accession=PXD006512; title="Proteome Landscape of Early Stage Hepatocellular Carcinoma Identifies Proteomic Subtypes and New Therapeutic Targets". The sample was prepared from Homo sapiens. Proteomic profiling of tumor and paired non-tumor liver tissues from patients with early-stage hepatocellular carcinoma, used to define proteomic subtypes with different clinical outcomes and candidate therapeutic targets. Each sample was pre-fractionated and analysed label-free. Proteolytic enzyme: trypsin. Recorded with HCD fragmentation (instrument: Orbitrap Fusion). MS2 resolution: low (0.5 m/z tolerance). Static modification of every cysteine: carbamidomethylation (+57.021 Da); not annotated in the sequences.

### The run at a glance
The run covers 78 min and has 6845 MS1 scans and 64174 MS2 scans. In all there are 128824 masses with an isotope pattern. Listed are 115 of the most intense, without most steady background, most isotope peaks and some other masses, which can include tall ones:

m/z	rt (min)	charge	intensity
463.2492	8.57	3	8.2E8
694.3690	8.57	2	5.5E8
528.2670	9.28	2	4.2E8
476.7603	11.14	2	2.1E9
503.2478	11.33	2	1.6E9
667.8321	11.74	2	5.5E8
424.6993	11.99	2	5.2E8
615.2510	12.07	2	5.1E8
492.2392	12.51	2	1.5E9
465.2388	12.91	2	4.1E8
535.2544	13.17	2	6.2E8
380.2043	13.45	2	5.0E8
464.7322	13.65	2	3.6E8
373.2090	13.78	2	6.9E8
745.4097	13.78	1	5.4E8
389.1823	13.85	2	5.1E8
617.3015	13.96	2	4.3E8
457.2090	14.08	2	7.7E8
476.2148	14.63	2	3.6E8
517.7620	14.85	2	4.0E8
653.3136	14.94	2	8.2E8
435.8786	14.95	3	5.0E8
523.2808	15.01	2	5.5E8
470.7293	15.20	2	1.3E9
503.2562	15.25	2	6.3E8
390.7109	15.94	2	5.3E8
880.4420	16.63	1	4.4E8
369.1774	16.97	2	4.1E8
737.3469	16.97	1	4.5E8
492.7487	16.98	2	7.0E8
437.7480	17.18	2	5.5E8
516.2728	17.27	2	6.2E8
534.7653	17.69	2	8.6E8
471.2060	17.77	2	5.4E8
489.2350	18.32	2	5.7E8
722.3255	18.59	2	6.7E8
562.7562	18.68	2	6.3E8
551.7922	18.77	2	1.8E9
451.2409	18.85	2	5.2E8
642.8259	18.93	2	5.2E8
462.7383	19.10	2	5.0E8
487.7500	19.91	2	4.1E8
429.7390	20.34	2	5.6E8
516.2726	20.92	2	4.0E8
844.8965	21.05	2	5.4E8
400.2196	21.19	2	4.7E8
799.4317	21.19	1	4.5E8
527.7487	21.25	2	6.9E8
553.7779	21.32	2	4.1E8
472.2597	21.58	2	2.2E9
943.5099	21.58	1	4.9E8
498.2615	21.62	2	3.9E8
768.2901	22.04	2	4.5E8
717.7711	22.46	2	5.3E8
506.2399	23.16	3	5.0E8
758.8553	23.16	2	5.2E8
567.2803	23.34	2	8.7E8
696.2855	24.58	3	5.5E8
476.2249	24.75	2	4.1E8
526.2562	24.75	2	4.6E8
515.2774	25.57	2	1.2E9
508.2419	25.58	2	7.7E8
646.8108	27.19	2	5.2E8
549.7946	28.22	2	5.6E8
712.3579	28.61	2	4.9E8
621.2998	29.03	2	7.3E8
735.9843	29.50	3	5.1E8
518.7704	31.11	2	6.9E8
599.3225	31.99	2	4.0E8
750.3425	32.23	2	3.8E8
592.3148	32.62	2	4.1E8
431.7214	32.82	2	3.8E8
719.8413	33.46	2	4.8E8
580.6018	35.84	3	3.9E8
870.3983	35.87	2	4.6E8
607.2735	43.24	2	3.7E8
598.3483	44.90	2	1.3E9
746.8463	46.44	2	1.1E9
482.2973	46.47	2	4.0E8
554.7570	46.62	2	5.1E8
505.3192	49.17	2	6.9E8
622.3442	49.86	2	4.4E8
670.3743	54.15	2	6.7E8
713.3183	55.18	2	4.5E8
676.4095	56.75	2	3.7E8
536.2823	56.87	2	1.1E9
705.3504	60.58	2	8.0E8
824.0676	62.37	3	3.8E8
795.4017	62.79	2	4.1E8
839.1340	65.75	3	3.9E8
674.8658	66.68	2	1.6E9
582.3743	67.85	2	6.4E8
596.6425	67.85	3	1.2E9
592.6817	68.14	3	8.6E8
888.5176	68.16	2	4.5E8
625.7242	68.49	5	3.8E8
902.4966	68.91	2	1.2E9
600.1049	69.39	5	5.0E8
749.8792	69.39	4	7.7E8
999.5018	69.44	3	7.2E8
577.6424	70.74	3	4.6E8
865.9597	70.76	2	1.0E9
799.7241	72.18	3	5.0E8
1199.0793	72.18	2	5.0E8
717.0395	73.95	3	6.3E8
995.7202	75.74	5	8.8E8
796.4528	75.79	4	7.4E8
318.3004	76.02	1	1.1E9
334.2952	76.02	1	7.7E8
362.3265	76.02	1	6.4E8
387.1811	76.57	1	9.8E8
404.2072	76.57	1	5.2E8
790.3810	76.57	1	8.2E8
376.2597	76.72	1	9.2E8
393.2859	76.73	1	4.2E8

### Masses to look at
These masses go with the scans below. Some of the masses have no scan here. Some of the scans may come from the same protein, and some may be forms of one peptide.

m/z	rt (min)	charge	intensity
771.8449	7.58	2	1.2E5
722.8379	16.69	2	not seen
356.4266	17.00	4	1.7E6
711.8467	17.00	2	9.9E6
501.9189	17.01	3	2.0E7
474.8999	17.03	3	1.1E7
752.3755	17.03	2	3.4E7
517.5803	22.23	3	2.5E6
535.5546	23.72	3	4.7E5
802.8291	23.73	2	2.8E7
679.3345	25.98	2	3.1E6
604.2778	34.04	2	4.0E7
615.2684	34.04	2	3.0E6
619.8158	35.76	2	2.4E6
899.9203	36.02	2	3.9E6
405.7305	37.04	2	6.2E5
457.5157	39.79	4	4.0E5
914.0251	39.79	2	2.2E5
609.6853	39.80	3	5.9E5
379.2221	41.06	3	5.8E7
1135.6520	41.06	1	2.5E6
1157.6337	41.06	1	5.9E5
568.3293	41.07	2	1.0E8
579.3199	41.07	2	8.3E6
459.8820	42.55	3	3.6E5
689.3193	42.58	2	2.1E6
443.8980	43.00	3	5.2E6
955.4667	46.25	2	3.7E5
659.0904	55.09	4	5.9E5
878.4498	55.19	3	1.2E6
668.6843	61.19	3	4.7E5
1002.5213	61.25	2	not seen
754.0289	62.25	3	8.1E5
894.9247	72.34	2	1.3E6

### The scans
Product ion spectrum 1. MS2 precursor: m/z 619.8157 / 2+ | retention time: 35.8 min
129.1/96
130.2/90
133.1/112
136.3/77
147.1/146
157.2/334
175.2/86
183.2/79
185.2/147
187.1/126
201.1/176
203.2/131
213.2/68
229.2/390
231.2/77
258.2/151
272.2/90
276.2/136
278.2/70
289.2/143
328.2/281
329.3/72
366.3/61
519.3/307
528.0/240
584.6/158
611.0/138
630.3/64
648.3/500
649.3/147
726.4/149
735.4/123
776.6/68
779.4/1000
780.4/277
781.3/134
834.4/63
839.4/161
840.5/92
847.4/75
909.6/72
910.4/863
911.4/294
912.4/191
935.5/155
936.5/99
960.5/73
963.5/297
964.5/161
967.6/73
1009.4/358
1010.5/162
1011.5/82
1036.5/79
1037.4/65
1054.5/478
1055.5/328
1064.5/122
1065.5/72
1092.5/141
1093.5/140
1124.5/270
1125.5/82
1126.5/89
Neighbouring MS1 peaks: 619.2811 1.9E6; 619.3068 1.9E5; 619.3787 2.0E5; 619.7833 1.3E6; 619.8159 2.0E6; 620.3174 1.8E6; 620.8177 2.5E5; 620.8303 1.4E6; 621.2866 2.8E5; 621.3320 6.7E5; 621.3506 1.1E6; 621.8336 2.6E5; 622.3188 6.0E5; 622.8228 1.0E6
Assignment: ALSQLAEVEEK + a sodium ion in place of a proton (+21.982 Da) (site open)
Match confidence: 0.90
Protein: Sorting nexin-1 (SNX1, Q13596) (or a close relative)
Annotation:
129.1	y1-H2O
147.1	y1
157.2	a2
185.2	b2
258.2	y2-H2O
272.2	b3
276.2	y2
328.2	y5 2+
528.0	y9 2+
611.0	parent-H2O 2+
726.4	y6
735.4	b7
834.4	b8
839.4	y7
840.5	y7 iso1
935.5	a9
963.5	b9
964.5	b9 iso1
967.6	y8
1036.5	y9-H2O
1054.5	y9
1055.5	y9 iso1
1064.5	a10
1092.5	b10

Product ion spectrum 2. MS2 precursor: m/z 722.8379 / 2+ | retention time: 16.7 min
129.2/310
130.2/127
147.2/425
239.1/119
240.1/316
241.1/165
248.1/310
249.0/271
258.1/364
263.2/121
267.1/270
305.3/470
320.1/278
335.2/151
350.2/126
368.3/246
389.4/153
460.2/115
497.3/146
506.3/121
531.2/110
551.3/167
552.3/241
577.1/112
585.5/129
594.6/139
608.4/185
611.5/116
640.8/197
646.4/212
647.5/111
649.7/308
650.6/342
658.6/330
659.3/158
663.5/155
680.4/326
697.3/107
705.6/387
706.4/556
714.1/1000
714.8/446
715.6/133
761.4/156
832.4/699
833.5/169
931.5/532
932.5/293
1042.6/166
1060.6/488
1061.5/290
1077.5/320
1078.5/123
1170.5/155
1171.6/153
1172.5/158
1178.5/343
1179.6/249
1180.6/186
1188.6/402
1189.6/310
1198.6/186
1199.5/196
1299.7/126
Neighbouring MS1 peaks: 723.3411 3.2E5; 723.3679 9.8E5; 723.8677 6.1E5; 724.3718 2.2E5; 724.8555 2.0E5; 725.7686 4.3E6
Assignment: EHTSHLEAELEK with a sodium ion in place of a proton (+21.982 Da) (unlocalised)
Match confidence: 0.90
Protein: Ribosome-binding protein 1 (RRBP1, Q9P2E9)
Annotation:
129.2	y1-H2O
147.2	y1
239.1	a2
267.1	b2
350.2	b3-H2O
368.3	b3
389.4	y3
585.5	b10 2+
611.5	y5
658.6	y11 2+
714.1	parent-H2O 2+
1077.5	y9
1078.5	y9 iso1
1178.5	y10
1179.6	y10 iso1

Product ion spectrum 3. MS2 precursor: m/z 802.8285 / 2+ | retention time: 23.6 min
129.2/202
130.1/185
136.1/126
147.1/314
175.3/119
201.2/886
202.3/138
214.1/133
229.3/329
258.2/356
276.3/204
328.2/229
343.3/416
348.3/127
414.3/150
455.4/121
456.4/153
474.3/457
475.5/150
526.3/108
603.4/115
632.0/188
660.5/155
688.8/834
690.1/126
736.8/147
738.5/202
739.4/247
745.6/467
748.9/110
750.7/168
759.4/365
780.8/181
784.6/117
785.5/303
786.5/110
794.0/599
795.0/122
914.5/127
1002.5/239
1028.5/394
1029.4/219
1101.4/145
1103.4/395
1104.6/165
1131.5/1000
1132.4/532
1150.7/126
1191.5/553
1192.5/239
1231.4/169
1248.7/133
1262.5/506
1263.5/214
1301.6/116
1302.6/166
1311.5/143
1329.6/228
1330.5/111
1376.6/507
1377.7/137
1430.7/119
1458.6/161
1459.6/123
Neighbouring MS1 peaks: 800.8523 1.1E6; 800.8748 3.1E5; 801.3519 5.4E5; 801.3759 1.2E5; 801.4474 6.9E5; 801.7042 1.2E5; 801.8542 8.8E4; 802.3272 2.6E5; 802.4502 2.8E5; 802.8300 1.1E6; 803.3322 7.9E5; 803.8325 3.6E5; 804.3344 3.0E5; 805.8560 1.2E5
Assignment: DINAYNCEEPTEK with a sodium ion in place of a proton (+21.982 Da); the site is not settled
Match confidence: 0.90
Protein: Peroxiredoxin-6 (PRDX6, P30041)
Annotation:
129.2	y1-H2O
136.1	imm(Y)
147.1	y1
201.2	a2
229.3	b2
258.2	y2-H2O
276.3	y2
343.3	b3
414.3	b4
474.3	y4
603.4	y5
632.0	y10 2+
688.8	y11 2+
745.6	y12 2+
794.0	parent-H2O 2+
914.5	y7
1002.5	b8
1028.5	y8
1029.4	y8 iso1
1131.5	b9
1132.4	b9 iso1
1191.5	y9
1192.5	y9 iso1
1262.5	y10
1263.5	y10 iso1
1301.6	a11
1311.5	b11-H2O
1329.6	b11
1330.5	b11 iso1
1376.6	y11
1377.7	y11 iso1
1430.7	a12
1458.6	b12
1459.6	b12 iso1

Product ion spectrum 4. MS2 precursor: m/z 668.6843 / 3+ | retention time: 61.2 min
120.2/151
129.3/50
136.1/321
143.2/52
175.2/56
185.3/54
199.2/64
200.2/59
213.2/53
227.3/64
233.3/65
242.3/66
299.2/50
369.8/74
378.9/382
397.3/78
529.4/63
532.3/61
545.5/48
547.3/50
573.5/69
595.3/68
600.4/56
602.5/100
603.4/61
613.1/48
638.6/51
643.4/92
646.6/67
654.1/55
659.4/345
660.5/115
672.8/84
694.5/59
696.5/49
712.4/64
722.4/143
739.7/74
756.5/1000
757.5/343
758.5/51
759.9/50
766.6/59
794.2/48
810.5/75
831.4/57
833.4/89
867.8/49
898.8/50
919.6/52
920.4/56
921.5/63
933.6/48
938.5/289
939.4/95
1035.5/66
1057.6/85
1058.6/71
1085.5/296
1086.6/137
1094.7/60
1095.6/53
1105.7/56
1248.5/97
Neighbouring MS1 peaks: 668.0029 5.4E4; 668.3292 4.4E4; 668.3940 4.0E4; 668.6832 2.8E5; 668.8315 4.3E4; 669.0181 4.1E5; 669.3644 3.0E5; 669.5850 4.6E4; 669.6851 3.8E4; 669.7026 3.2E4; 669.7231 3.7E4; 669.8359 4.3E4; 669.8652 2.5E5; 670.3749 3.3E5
Assignment: LLVCHVTDFYPGSIQVR
Match confidence: 0.99
Protein: HLA class II histocompatibility antigen, DP beta 1 chain (HLA-DPB1, P04440)
Annotation:
120.2	imm(F)
136.1	imm(Y)
175.2	y1
199.2	a2
227.3	b2
378.9	y7 2+
595.3	a5
602.5	y5
659.4	y6
660.5	y6 iso1
722.4	b6
756.5	y7
757.5	y7 iso1
759.9	y13 2+
919.6	y8
920.4	b8-H2O
938.5	b8
939.4	b8 iso1
1085.5	b9
1086.6	b9 iso1
1248.5	b10

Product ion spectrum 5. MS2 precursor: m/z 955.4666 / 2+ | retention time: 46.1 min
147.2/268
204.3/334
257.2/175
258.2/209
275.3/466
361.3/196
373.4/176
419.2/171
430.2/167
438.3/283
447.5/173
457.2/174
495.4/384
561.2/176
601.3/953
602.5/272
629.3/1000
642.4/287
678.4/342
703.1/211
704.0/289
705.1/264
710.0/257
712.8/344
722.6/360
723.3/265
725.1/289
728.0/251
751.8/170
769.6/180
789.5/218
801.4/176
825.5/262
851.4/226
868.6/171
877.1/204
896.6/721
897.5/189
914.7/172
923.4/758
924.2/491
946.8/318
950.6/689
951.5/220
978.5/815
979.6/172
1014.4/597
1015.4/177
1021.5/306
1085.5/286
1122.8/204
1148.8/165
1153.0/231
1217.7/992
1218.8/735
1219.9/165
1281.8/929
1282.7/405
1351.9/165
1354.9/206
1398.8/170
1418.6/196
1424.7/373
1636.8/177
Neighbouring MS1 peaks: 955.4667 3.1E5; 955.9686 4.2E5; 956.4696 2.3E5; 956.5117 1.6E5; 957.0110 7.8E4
Assignment: YGLSAHPVAPQM[Oxidation]FGYAGK
Match confidence: 0.99
Protein: Sterol carrier protein 2 (SCP2, P22307)
Annotation:
147.2	y1
204.3	y2
257.2	y3-H2O
258.2	y3-NH3
275.3	y3
438.3	y4
495.4	y5
601.3	a6
629.3	b6
642.4	y6
710.0	y13 2+
789.5	y7
825.5	b8
868.6	a9
896.6	b9
897.5	b9 iso1
946.8	parent-H2O 2+
1014.4	y9
1015.4	y9 iso1
1085.5	y10
1281.8	y12
1282.7	y12 iso1
1398.8	b13-NH3
1418.6	y13

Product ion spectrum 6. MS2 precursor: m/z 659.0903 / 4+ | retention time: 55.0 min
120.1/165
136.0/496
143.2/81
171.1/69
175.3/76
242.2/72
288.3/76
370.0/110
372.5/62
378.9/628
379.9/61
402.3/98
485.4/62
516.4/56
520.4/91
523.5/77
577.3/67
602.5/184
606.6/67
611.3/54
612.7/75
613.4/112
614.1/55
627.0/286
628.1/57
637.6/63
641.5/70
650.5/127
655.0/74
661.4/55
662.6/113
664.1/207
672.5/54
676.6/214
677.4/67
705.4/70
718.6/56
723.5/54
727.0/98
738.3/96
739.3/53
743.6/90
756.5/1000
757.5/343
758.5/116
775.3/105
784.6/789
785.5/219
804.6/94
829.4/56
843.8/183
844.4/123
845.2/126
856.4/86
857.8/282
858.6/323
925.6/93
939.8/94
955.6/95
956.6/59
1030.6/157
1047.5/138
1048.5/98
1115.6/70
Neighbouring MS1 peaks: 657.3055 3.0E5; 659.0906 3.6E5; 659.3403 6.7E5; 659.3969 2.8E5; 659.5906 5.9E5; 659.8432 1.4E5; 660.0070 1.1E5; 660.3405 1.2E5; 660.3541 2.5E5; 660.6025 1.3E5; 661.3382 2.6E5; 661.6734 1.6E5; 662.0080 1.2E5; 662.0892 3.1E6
Against scan 4, the neutral mass is about 629.30 Da heavier. Shared peaks include that scan's y1, y5, y7 and y7 2+. Shifted by that mass: scan 4's b2 to 856.4 (b7 here).
Assignment: LQHHNLLVCHVTDFYPGSIQVR
Match confidence: 0.99
Protein: HLA class II histocompatibility antigen, DP beta 1 chain (HLA-DPB1, P04440)
Annotation:
120.1	imm(F)
136.0	imm(Y)
175.3	y1
242.2	b2
372.5	b6 2+
378.9	y7 2+
402.3	y3
516.4	b4
602.5	y5
613.4	b5-NH3
627.0	b10 2+ or b15 3+
641.5	y6-H2O
676.6	b11 2+
727.0	b12 2+
743.6	b6
756.5	y7
757.5	y7 iso1
784.6	b13 2+
856.4	b7
857.8	b14 2+
939.8	b15 2+
955.6	b8
956.6	b8 iso1
1115.6	b9

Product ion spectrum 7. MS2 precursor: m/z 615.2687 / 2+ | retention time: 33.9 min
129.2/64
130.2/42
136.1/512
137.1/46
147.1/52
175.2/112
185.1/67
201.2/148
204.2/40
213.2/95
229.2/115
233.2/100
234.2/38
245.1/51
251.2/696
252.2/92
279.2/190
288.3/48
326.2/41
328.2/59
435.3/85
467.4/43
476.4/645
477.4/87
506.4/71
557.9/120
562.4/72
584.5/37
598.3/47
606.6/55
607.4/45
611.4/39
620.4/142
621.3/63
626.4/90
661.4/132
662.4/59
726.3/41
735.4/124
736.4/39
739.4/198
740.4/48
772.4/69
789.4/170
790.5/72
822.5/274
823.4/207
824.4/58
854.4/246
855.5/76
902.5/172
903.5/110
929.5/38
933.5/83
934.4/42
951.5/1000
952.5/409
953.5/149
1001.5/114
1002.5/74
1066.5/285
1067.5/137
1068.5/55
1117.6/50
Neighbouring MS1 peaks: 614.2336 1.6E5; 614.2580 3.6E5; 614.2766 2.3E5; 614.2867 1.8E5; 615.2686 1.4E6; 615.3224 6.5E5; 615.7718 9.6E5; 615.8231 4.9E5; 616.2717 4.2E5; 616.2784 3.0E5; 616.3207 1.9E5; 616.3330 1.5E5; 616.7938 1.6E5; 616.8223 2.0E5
Assignment: DYPDLAEEAGK + a sodium ion in place of a proton (+21.982 Da) (site open)
Match confidence: 0.90
Protein: Sterol carrier protein 2 (SCP2, P22307)
Annotation:
129.2	y1-H2O
136.1	imm(Y)
147.1	y1
204.2	y2
251.2	a2
279.2	b2
476.4	y9 2+
557.9	y10 2+
626.4	y6
739.4	y7
740.4	y7 iso1
854.4	y8
855.5	y8 iso1
933.5	y9-H2O
951.5	y9
952.5	y9 iso1

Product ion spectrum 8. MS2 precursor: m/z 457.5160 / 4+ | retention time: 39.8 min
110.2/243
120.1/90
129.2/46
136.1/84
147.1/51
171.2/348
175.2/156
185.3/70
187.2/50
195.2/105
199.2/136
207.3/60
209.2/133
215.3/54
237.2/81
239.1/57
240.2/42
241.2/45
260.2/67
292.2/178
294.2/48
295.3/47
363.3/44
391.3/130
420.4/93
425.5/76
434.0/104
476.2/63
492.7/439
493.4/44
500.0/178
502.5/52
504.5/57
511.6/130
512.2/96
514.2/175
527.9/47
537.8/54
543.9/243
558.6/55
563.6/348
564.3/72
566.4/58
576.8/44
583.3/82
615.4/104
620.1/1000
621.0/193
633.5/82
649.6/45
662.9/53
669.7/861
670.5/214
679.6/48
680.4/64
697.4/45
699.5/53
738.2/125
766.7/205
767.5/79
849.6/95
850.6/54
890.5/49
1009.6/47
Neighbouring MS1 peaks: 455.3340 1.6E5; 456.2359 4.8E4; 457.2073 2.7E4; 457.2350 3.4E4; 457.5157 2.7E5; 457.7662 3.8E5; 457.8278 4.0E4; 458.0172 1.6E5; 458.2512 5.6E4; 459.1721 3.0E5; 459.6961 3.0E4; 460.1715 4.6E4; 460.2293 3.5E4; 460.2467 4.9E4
Assignment: VVPGHVLVCPLRPVER
Match confidence: 0.99
Protein: Bis(5'-adenosyl)-triphosphatase (FHIT, P49789)
Annotation:
110.2	imm(H)
171.2	a2
175.2	y1
199.2	b2
434.0	y7 2+
492.7	y12 3+
500.0	y4
511.6	y13 3+
514.2	y8 2+
543.9	y14 3+
563.6	y9 2+
620.1	y10 2+
669.7	y11 2+
738.2	y12 2+
766.7	y13 2+
849.6	y7-NH3
850.6	y7-NH3 iso1
1009.6	y8-NH3

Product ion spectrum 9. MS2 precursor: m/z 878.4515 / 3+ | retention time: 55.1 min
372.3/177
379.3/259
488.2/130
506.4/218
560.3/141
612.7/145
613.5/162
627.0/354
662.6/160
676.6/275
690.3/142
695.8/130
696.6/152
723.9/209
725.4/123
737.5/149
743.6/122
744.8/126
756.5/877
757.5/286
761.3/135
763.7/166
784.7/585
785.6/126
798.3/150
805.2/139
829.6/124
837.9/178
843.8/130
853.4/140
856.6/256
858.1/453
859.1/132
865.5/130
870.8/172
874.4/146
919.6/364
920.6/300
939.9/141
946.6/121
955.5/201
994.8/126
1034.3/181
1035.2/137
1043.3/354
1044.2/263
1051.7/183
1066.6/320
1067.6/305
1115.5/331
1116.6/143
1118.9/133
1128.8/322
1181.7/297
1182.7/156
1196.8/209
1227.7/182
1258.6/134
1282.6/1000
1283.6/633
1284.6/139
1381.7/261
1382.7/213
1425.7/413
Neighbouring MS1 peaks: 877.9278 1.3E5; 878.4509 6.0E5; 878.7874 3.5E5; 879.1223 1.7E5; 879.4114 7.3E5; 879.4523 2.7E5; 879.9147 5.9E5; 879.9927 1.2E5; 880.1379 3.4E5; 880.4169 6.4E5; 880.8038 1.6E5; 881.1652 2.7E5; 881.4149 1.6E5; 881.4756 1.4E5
The same neutral mass as scan 6, at another charge and at about the same time. Recurring here: scan 6's b7, b8, b9, b11 2+, b13 2+, b14 2+, b15 2+ and y7.
Assignment: LQHHNLLVCHVTDFYPGSIQVR
Match confidence: 0.99
Protein: HLA class II histocompatibility antigen, DP beta 1 chain (HLA-DPB1, P04440)
Annotation:
372.3	b6 2+
379.3	b3
627.0	b10 2+ or b15 3+
676.6	b11 2+
725.4	b6-H2O
743.6	b6
756.5	y7
757.5	y7 iso1
784.7	b13 2+
798.3	y20 3+
856.6	b7
858.1	b14 2+
919.6	y8
939.9	b15 2+
955.5	b8
1066.6	y9
1115.5	b9
1181.7	y10
1182.7	y10 iso1
1196.8	y20 2+
1282.6	y11
1283.6	y11 iso1
1381.7	y12
1382.7	y12 iso1

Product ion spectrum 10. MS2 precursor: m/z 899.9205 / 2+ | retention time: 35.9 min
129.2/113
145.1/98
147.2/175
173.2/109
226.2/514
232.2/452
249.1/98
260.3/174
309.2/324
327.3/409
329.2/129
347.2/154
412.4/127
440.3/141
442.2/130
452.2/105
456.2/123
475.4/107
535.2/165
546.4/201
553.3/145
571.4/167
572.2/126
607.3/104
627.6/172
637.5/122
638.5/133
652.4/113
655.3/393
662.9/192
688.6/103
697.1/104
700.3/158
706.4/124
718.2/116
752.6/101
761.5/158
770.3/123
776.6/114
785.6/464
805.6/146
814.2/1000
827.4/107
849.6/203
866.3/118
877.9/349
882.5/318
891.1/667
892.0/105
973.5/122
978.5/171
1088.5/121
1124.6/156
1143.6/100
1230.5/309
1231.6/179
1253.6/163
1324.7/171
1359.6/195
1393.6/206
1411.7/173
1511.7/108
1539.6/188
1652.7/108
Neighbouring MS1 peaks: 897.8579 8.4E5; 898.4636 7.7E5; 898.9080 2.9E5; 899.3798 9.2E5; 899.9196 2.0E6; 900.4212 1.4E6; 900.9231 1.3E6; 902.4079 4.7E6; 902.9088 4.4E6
Assignment: TAGPLESSETEEASQLK with a sodium ion in place of a proton (+21.982 Da) (unlocalised)
Match confidence: 0.90
Protein: Ribosome-binding protein 1 (RRBP1, Q9P2E9)
Annotation:
129.2	y1-H2O
145.1	a2
147.2	y1
173.2	b2
260.3	y2
309.2	b4-H2O
327.3	b4
412.4	a5
440.3	b5
475.4	y4
546.4	y5
638.5	b7-H2O
776.6	y14-H2O 2+
785.6	y14 2+
814.2	y15 2+
849.6	y16 2+
891.1	parent-H2O 2+
973.5	b10
1143.6	y10
1230.5	y11
1231.6	y11 iso1
1253.6	b12
1324.7	b13
1359.6	y12
1393.6	b14-H2O
1411.7	b14
1511.7	a15
1539.6	b15
1652.7	b16

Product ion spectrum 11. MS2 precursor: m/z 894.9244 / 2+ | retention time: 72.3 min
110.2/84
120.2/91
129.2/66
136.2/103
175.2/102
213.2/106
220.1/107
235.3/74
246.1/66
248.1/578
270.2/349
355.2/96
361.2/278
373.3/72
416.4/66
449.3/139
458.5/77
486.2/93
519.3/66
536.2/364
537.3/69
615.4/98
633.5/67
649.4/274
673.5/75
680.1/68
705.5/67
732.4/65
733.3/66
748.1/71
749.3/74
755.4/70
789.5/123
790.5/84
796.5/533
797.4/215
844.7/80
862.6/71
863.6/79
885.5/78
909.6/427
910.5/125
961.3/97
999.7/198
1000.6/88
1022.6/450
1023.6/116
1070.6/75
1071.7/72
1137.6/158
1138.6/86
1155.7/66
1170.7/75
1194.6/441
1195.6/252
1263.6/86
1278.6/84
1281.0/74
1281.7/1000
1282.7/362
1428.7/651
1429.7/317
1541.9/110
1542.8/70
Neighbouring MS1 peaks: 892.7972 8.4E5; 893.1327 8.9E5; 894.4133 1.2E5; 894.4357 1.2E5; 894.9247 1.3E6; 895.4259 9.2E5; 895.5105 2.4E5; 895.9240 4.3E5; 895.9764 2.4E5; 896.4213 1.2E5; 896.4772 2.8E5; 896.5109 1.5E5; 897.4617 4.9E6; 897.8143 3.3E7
Assignment: SCLFSGDLLFLSGCGR
Match confidence: 0.99
Protein: Probable thioesterase PNKD (PNKD, Q8N490)
Annotation:
120.2	imm(F)
175.2	y1
220.1	a2
248.1	b2
361.2	b3
449.3	y4
519.3	y5-NH3
536.2	y5
537.3	y5 iso1
649.4	y6
749.3	b7-H2O
796.5	y7
797.4	y7 iso1
909.6	y8
910.5	y8 iso1
1022.6	y9
1023.6	y9 iso1
1137.6	y10
1138.6	y10 iso1
1194.6	y11
1195.6	y11 iso1
1263.6	y12-H2O
1281.7	y12
1282.7	y12 iso1
1428.7	y13
1429.7	y13 iso1
1541.9	y14
1542.8	y14 iso1

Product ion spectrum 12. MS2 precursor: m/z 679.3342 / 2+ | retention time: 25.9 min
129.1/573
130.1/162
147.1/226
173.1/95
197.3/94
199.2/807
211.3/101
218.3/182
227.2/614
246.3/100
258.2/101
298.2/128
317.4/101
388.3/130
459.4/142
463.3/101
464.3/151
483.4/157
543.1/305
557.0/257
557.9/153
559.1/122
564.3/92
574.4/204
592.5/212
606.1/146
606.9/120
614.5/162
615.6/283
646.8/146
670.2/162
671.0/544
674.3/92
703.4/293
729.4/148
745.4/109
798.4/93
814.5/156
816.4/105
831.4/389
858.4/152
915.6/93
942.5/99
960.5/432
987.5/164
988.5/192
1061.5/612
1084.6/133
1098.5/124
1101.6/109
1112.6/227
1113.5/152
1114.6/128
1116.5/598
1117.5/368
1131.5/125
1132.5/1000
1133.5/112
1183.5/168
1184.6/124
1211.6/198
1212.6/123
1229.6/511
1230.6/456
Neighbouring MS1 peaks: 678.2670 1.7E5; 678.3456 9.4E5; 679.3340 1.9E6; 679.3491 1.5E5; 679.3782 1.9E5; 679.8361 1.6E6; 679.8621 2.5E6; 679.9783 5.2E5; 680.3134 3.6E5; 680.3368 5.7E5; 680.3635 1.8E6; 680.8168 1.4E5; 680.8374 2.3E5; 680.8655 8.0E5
Assignment: KLEEEGEQFVK with a sodium ion in place of a proton (+21.982 Da) (unlocalised)
Match confidence: 0.90
Protein: Sterol carrier protein 2 (SCP2, P22307)
Annotation:
129.1	y1-H2O
147.1	y1
246.3	y2
483.4	b8 2+ or b4-NH3
615.6	y10 2+
729.4	y6
858.4	y7
987.5	y8
1098.5	y9-H2O
1112.6	b9
1113.5	b9 iso1
1116.5	y9
1117.5	y9 iso1
1211.6	b10
1229.6	y10
1230.6	y10 iso1

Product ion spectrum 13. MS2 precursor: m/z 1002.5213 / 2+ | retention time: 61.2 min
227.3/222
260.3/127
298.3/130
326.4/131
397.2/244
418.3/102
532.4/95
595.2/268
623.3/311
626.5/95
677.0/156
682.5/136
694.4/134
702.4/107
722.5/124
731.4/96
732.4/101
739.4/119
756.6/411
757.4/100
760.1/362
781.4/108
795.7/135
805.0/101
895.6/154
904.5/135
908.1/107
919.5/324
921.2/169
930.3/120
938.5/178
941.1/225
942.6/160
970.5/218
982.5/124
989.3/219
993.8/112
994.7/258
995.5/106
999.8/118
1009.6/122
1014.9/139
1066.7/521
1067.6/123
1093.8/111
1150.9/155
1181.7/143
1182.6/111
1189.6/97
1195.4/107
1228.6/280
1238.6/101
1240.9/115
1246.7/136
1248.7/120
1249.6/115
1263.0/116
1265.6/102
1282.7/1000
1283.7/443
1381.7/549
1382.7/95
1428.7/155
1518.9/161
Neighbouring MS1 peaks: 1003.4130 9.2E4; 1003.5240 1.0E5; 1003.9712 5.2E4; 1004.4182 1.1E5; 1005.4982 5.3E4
Same neutral mass as scan 4, in a different charge state and at about the same time. The peaks in common include scan 4's b2, b6, b8, b10, y7, y8 and y13 2+.
Assignment: LLVCHVTDFYPGSIQVR
Match confidence: 0.99
Protein: HLA class II histocompatibility antigen, DP beta 1 chain (HLA-DPB1, P04440)
Annotation:
227.3	b2
298.3	a3
326.4	b3
623.3	b5
722.5	b6
756.6	y7
757.4	y7 iso1
760.1	y13 2+
919.5	y8
938.5	b8
993.8	parent-H2O 2+
1066.7	y9
1181.7	y10
1182.6	y10 iso1
1248.7	b10
1249.6	b10 iso1
1282.7	y11
1283.7	y11 iso1
1381.7	y12
1382.7	y12 iso1
1518.9	y13

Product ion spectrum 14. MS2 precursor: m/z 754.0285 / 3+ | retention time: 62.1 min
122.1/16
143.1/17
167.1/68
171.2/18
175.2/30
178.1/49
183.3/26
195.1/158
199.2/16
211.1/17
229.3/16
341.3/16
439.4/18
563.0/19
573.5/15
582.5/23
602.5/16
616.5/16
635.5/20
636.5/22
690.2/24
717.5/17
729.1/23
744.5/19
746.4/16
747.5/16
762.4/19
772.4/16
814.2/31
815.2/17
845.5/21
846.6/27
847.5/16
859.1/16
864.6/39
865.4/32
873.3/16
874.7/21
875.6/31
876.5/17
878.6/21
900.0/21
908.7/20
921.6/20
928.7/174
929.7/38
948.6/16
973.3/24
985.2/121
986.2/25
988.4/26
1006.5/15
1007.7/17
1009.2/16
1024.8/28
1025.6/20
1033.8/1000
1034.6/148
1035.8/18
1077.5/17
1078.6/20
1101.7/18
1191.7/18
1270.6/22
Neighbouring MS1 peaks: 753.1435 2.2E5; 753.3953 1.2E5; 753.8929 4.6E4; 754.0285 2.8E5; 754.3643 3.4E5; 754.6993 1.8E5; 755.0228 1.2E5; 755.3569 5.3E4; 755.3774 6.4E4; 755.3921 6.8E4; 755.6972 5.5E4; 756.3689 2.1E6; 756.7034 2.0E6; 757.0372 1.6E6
Assignment: GHPLGATGLAQCAELCWQLR, carrying a sodium ion in place of a proton (+21.982 Da) at an undetermined site
Match confidence: 0.90
Protein: Sterol carrier protein 2 (SCP2, P22307)
Annotation:
167.1	a2
175.2	y1
195.1	b2
582.5	b12 2+
729.1	y11 2+
814.2	y13 2+
864.6	y14 2+
900.0	y15 2+
928.7	y16 2+
985.2	y17 2+
1024.8	y18-H2O 2+
1033.8	y18 2+

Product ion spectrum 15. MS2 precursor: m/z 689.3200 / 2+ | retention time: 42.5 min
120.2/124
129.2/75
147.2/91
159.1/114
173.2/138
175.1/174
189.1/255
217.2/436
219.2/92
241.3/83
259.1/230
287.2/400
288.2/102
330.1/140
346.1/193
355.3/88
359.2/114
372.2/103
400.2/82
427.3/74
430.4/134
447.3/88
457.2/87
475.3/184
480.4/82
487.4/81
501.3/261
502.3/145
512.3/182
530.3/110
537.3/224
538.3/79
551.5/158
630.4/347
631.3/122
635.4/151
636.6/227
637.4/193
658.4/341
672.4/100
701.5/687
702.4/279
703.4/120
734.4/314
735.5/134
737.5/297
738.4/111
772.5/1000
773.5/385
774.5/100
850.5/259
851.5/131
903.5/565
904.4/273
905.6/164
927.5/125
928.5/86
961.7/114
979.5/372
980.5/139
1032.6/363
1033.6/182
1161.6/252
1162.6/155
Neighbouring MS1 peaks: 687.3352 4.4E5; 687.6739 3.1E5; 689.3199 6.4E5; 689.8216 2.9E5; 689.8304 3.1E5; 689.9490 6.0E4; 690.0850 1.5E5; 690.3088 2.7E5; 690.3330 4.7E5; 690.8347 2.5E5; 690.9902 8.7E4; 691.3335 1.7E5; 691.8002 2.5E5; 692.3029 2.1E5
Assignment: SEEEMAAEAAALR
Match confidence: 0.99
Protein: Bis(5'-adenosyl)-triphosphatase (FHIT, P49789)
Annotation:
175.1	y1
189.1	a2
217.2	b2
346.1	b3
359.2	y3
430.4	y4
457.2	b4-H2O
475.3	b4
501.3	y5
630.4	y6
631.3	y6 iso1
701.5	y7
702.4	y7 iso1
772.5	y8
773.5	y8 iso1
903.5	y9
904.4	y9 iso1
1032.6	y10
1033.6	y10 iso1
1161.6	y11
1162.6	y11 iso1

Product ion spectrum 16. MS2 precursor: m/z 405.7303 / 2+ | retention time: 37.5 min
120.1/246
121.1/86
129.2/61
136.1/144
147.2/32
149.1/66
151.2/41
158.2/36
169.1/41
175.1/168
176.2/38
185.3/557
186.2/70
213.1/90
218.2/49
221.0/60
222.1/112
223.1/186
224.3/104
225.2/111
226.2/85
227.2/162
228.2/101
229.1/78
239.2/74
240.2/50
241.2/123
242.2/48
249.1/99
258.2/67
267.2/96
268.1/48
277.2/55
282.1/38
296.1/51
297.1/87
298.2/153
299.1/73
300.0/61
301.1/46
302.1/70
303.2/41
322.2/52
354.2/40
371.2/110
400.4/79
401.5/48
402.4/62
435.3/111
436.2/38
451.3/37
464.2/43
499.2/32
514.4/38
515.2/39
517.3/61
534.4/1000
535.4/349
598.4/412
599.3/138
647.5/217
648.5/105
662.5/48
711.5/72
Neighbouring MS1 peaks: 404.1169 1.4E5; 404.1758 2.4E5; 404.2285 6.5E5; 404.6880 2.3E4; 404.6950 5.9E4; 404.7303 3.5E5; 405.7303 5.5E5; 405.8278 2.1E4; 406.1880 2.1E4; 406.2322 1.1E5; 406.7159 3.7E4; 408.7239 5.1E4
Assignment: unidentified

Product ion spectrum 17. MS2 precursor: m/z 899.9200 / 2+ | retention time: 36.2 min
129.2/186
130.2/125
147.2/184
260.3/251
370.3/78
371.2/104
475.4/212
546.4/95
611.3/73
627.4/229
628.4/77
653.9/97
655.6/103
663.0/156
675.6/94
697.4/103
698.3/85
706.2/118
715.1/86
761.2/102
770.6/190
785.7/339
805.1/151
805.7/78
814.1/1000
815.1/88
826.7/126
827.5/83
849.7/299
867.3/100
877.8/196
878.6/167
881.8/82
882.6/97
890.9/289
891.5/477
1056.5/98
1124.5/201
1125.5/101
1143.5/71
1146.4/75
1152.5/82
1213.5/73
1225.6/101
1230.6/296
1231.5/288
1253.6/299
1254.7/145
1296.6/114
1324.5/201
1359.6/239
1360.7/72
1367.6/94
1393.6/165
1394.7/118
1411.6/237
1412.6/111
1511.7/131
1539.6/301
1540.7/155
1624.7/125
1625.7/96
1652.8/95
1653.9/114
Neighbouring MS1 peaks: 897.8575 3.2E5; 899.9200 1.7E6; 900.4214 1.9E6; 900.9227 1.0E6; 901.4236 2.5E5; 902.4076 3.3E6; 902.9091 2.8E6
The same precursor as scan 10 and at about the same time. A modification may sit on another residue here, which would move the fragments between the two sites. Recurring here: that scan's y4, y5, y10, y11, y12, y14 2+, y15 2+ and y16 2+.
Assignment: TAGPLESSETEEASQLK plus a sodium ion in place of a proton (+21.982 Da), site not determined
Match confidence: 0.90
Protein: Ribosome-binding protein 1 (RRBP1, Q9P2E9)
Annotation:
129.2	y1-H2O
147.2	y1
260.3	y2
370.3	y3-H2O
371.2	y3-NH3
475.4	y4
546.4	y5
785.7	y14 2+
805.1	y15-H2O 2+
814.1	y15 2+
849.7	y16 2+
890.9	parent-H2O 2+
1056.5	y9
1124.5	b11
1125.5	b11 iso1
1143.5	y10
1213.5	y11-NH3
1225.6	a12
1230.6	y11
1231.5	y11 iso1
1253.6	b12
1254.7	b12 iso1
1296.6	a13
1324.5	b13
1359.6	y12
1360.7	y12 iso1
1393.6	b14-H2O
1394.7	b14-H2O iso1
1411.6	b14
1412.6	b14 iso1
1539.6	b15
1540.7	b15 iso1
1652.8	b16
1653.9	b16 iso1

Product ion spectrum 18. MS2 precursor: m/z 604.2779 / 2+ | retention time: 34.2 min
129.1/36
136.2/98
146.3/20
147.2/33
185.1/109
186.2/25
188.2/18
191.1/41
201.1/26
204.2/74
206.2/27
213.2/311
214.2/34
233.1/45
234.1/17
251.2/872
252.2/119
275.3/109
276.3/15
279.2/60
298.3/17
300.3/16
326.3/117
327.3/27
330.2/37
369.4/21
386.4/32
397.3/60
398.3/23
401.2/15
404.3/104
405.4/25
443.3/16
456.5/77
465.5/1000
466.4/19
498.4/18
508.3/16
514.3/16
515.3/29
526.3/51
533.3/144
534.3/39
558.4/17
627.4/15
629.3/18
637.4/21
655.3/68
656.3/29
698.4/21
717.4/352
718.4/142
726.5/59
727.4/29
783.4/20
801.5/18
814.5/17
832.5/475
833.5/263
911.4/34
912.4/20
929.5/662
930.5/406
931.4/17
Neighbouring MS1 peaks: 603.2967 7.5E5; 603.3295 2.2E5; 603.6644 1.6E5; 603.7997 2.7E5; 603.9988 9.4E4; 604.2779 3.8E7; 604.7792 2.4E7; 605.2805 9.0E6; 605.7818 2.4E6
Against scan 7, the neutral mass is about 21.98 Da lighter. Recurring here: that scan's b2, y1 and y2. Shifted by that mass, divided by the ion's charge: that scan's y7 to 717.4, y8 to 832.5, y9 to 929.5, y9 2+ to 465.5.
Assignment: DYPDLAEEAGK
Match confidence: 0.99
Protein: Sterol carrier protein 2 (SCP2, P22307)
Annotation:
129.1	y1-H2O
136.2	imm(Y)
147.2	y1
204.2	y2
251.2	a2
275.3	y3
279.2	b2
404.3	y4
405.4	y4 iso1
465.5	y9 2+
515.3	y5-H2O
533.3	y5
534.3	y5 iso1
717.4	y7
718.4	y7 iso1
832.5	y8
833.5	y8 iso1
911.4	y9-H2O
929.5	y9
930.5	y9 iso1

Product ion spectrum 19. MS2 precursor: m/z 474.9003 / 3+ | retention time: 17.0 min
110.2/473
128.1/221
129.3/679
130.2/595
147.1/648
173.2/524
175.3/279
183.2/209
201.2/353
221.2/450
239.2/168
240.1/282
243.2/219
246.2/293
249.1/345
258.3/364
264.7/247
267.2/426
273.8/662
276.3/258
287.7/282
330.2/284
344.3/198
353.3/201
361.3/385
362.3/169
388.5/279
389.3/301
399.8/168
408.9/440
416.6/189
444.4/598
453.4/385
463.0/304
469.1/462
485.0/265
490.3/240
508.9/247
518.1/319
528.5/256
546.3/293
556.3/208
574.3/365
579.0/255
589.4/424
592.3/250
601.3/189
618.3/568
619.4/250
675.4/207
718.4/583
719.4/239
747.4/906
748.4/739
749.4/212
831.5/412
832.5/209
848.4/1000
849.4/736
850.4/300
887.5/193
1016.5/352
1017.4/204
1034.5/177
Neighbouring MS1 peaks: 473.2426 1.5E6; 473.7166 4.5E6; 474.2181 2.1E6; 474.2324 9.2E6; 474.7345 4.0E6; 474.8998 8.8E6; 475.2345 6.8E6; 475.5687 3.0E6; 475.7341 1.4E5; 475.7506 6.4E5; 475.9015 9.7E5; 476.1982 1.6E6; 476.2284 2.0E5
Compared with scan 2, the neutral mass is about 21.98 Da lighter. Shared peaks include scan 2's b2, y1 and y3. Moved by the same mass: that scan's y5 to 589.4.
Assignment: EHTSHLEAELEK
Match confidence: 0.99
Protein: Ribosome-binding protein 1 (RRBP1, Q9P2E9)
Annotation:
110.2	imm(H)
147.1	y1
239.2	a2
249.1	b2-H2O
267.2	b2
276.3	y2
344.3	b6-H2O 2+
353.3	b6 2+
389.3	y3
416.6	y7 2+
453.4	b8 2+
469.1	parent-H2O 3+
485.0	y8 2+
508.9	b9-H2O 2+
518.1	b9 2+ or y4
528.5	y9 2+
574.3	b10 2+ or b5-H2O
579.0	y10 2+
589.4	y5
592.3	b5
718.4	y6
719.4	y6 iso1
831.5	y7
832.5	y7 iso1
887.5	b8-H2O
1034.5	b9

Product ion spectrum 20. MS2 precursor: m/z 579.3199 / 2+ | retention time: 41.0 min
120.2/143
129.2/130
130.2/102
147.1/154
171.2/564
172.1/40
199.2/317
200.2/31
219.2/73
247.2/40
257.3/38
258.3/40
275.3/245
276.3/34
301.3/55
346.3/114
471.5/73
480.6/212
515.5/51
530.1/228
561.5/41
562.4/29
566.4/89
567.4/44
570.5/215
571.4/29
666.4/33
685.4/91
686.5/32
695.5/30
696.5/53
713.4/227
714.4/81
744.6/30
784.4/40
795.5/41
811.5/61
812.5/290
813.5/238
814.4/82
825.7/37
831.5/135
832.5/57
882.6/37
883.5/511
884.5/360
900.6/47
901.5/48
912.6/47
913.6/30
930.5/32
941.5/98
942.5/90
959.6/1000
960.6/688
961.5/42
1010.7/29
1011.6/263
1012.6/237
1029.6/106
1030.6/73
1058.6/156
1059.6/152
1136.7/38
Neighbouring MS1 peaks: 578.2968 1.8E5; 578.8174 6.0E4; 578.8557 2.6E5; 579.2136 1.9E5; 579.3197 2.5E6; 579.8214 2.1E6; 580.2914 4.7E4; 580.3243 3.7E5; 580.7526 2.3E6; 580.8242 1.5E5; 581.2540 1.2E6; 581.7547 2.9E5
Assignment: VVFVFGPDKK, carrying a sodium ion in place of a proton (+21.982 Da) at an undetermined site
Match confidence: 0.90
Protein: Peroxiredoxin-6 (PRDX6, P30041)
Annotation:
120.2	imm(F)
129.2	y1-H2O
147.1	y1
171.2	a2
199.2	b2
257.3	y2-H2O
258.3	y2-NH3
275.3	y2
346.3	b3
480.6	y8 2+
530.1	y9 2+
566.4	y5
567.4	y5 iso1
570.5	parent-H2O 2+
695.5	y6-H2O
696.5	y6-NH3
713.4	y6
714.4	y6 iso1
795.5	y7-NH3
812.5	y7
883.5	b8
884.5	b8 iso1
941.5	y8-H2O
959.6	y8
960.6	y8 iso1
1011.6	b9
1058.6	y9

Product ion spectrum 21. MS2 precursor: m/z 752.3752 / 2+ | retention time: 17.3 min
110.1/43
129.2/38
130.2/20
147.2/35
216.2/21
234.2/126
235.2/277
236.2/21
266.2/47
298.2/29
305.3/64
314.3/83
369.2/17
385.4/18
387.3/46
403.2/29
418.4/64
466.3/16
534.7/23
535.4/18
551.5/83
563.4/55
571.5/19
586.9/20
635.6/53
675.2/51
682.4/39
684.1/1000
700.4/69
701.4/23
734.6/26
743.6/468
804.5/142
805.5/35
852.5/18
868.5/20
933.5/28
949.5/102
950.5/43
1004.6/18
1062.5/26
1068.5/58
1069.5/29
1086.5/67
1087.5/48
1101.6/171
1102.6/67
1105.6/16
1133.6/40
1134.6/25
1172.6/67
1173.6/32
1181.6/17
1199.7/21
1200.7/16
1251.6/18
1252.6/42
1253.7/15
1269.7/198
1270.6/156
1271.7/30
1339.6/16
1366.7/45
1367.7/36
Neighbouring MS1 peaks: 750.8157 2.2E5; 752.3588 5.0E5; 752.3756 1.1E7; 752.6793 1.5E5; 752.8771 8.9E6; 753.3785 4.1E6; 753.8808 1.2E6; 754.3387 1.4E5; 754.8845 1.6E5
Assignment: HPPAPAEPSSDLASK
Match confidence: 0.99
Protein: Ribosome-binding protein 1 (RRBP1, Q9P2E9)
Annotation:
129.2	y1-H2O
147.2	y1
216.2	y2-H2O
234.2	y2
235.2	b2
305.3	y3
314.3	b3-H2O
385.4	b4-H2O
403.2	b4
418.4	y4
551.5	y11 2+
586.9	y12 2+
635.6	y13 2+
682.4	b7-H2O
684.1	y14 2+
700.4	b7
701.4	b7 iso1
743.6	parent-H2O 2+
804.5	y8
805.5	y8 iso1
933.5	y9
1068.5	b11-H2O
1069.5	b11-H2O iso1
1086.5	b11
1087.5	b11 iso1
1101.6	y11
1102.6	y11 iso1
1172.6	y12
1173.6	y12 iso1
1181.6	b12-H2O
1199.7	b12
1200.7	b12 iso1
1269.7	y13
1339.6	b14-H2O
1366.7	y14
1367.7	y14 iso1

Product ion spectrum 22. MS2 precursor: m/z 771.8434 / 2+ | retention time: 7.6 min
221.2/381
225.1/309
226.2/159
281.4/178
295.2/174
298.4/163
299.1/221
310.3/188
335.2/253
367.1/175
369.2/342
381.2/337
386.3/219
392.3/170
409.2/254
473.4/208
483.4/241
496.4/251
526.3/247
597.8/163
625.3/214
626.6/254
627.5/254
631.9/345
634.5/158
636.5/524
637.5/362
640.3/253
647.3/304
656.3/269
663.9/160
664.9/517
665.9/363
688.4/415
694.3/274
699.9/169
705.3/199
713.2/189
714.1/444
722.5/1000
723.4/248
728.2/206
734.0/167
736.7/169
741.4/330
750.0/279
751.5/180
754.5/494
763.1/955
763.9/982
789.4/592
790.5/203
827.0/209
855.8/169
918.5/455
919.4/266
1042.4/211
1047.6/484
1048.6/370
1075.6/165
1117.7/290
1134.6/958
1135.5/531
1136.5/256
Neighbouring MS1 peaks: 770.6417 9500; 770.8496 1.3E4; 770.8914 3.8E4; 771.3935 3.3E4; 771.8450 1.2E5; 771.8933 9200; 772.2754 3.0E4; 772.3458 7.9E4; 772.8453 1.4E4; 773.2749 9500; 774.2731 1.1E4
Assignment: VN[Deamidated]GHSEETSQSPNR
Match confidence: 0.98
Protein: Erbin (ERBIN, Q96RT1)
Annotation:
386.3	y3
409.2	b4
473.4	y4
496.4	b5
625.3	b6
636.5	y11 2+
664.9	y12 2+
688.4	y6
722.5	y13 2+
763.1	parent-H2O 2+
789.4	y7
790.5	y7 iso1
918.5	y8
919.4	y8 iso1
1047.6	y9
1048.6	y9 iso1
1134.6	y10
1135.5	y10 iso1

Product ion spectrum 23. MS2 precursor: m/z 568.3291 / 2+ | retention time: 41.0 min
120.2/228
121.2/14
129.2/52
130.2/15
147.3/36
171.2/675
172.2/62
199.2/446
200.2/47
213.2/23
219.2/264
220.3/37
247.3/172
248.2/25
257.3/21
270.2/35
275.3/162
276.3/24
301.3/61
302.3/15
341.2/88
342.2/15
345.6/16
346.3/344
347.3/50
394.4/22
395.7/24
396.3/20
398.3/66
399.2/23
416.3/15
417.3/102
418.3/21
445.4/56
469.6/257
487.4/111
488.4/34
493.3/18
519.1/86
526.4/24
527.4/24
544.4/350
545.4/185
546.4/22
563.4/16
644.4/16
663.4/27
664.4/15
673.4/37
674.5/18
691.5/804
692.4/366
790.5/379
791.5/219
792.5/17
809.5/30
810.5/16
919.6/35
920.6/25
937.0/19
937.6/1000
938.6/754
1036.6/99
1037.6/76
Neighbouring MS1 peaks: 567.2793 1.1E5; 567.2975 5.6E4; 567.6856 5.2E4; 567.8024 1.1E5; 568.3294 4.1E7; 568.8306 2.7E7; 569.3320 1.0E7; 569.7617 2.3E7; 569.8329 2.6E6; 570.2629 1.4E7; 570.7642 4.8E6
Against scan 20, the neutral mass is about 21.98 Da lighter. Recurring here: that scan's b2, b3, y1 and y2. Shifted by that mass, divided by the ion's charge: scan 20's y5 to 544.4, y6 to 691.5, y7 to 790.5, y8 to 937.6, y8 2+ to 469.6.
Assignment: VVFVFGPDKK
Match confidence: 0.99
Protein: Peroxiredoxin-6 (PRDX6, P30041)
Annotation:
120.2	imm(F)
129.2	y1-H2O
147.3	y1
171.2	a2
199.2	b2
257.3	y2-H2O
275.3	y2
346.3	b3
417.3	a4
445.4	b4
469.6	y8 2+
487.4	y4
488.4	y4 iso1
519.1	y9 2+
526.4	y5-H2O
544.4	y5
673.4	y6-H2O
691.5	y6
692.4	y6 iso1
790.5	y7
791.5	y7 iso1
919.6	y8-H2O
937.6	y8
938.6	y8 iso1
1036.6	y9
1037.6	y9 iso1

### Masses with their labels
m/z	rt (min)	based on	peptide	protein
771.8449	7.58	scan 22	VN[Deamidated]GHSEETSQSPNR	ERBIN
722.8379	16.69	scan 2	EHTSHLEAELEK + a sodium ion in place of a proton (+21.982 Da) (site open)	RRBP1
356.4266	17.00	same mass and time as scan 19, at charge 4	EHTSHLEAELEK	RRBP1
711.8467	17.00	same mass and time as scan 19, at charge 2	EHTSHLEAELEK	RRBP1
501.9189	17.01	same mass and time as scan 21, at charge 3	HPPAPAEPSSDLASK	RRBP1
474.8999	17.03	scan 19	EHTSHLEAELEK	RRBP1
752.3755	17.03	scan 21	HPPAPAEPSSDLASK	RRBP1
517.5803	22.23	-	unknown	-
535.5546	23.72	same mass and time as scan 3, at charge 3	DINAYNCEEPTEK and a sodium ion in place of a proton (+21.982 Da), position not fixed by the fragments	PRDX6
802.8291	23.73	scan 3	DINAYNCEEPTEK plus a sodium ion in place of a proton (+21.982 Da), site not determined	PRDX6
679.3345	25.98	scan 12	KLEEEGEQFVK with a sodium ion in place of a proton (+21.982 Da); the site is not settled	SCP2
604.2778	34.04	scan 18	DYPDLAEEAGK	SCP2
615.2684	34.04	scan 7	DYPDLAEEAGK plus a sodium ion in place of a proton (+21.982 Da), site not determined	SCP2
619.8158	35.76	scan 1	ALSQLAEVEEK with a sodium ion in place of a proton (+21.982 Da); the site is not settled	SNX1 (or a close relative)
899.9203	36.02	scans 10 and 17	TAGPLESSETEEASQLK with a sodium ion in place of a proton (+21.982 Da); the site is not settled	RRBP1
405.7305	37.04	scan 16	unknown	-
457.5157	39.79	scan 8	VVPGHVLVCPLRPVER	FHIT
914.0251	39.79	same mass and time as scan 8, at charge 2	VVPGHVLVCPLRPVER	FHIT
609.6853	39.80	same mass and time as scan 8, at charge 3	VVPGHVLVCPLRPVER	FHIT
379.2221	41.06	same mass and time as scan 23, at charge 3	VVFVFGPDKK	PRDX6
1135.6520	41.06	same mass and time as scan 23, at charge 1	VVFVFGPDKK	PRDX6
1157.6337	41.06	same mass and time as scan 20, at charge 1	VVFVFGPDKK + a sodium ion in place of a proton (+21.982 Da) (site open)	PRDX6
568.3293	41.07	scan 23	VVFVFGPDKK	PRDX6
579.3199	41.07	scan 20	VVFVFGPDKK, carrying a sodium ion in place of a proton (+21.982 Da) at an undetermined site	PRDX6
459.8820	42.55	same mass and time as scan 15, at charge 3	SEEEMAAEAAALR	FHIT
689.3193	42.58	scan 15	SEEEMAAEAAALR	FHIT
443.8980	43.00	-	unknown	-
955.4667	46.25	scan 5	YGLSAHPVAPQM[Oxidation]FGYAGK	SCP2
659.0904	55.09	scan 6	LQHHNLLVCHVTDFYPGSIQVR	HLA-DPB1
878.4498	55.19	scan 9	LQHHNLLVCHVTDFYPGSIQVR	HLA-DPB1
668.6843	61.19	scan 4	LLVCHVTDFYPGSIQVR	HLA-DPB1
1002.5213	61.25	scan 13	LLVCHVTDFYPGSIQVR	HLA-DPB1
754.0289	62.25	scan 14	GHPLGATGLAQCAELCWQLR with a sodium ion in place of a proton (+21.982 Da) (unlocalised)	SCP2
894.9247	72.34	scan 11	SCLFSGDLLFLSGCGR	PNKD

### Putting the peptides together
- Scans 2, 10, 17, 19 and 21: 3 peptides of Ribosome-binding protein 1 (RRBP1, Q9P2E9). These scans cover residues 1099-1113, 1196-1207 and 1334-1350 of its 1410 residues.
- Scans 3, 20 and 23: 2 peptides of Peroxiredoxin-6 (PRDX6, P30041). These scans cover residues 85-97 and 133-142 of its 224 residues.
- Scans 4, 6, 9 and 13: 2 peptides of HLA class II histocompatibility antigen, DP beta 1 chain (HLA-DPB1, P04440). These scans cover residues 136-157 of its 258 residues.
- Scans 5, 7, 12, 14 and 18: 4 peptides of Sterol carrier protein 2 (SCP2, P22307). These scans cover residues 34-44, 151-168, 354-373 and 443-453 of its 547 residues.
- Scans 8 and 15: 2 peptides of Bis(5'-adenosyl)-triphosphatase (FHIT, P49789). These scans cover residues 31-46 and 131-143 of its 147 residues.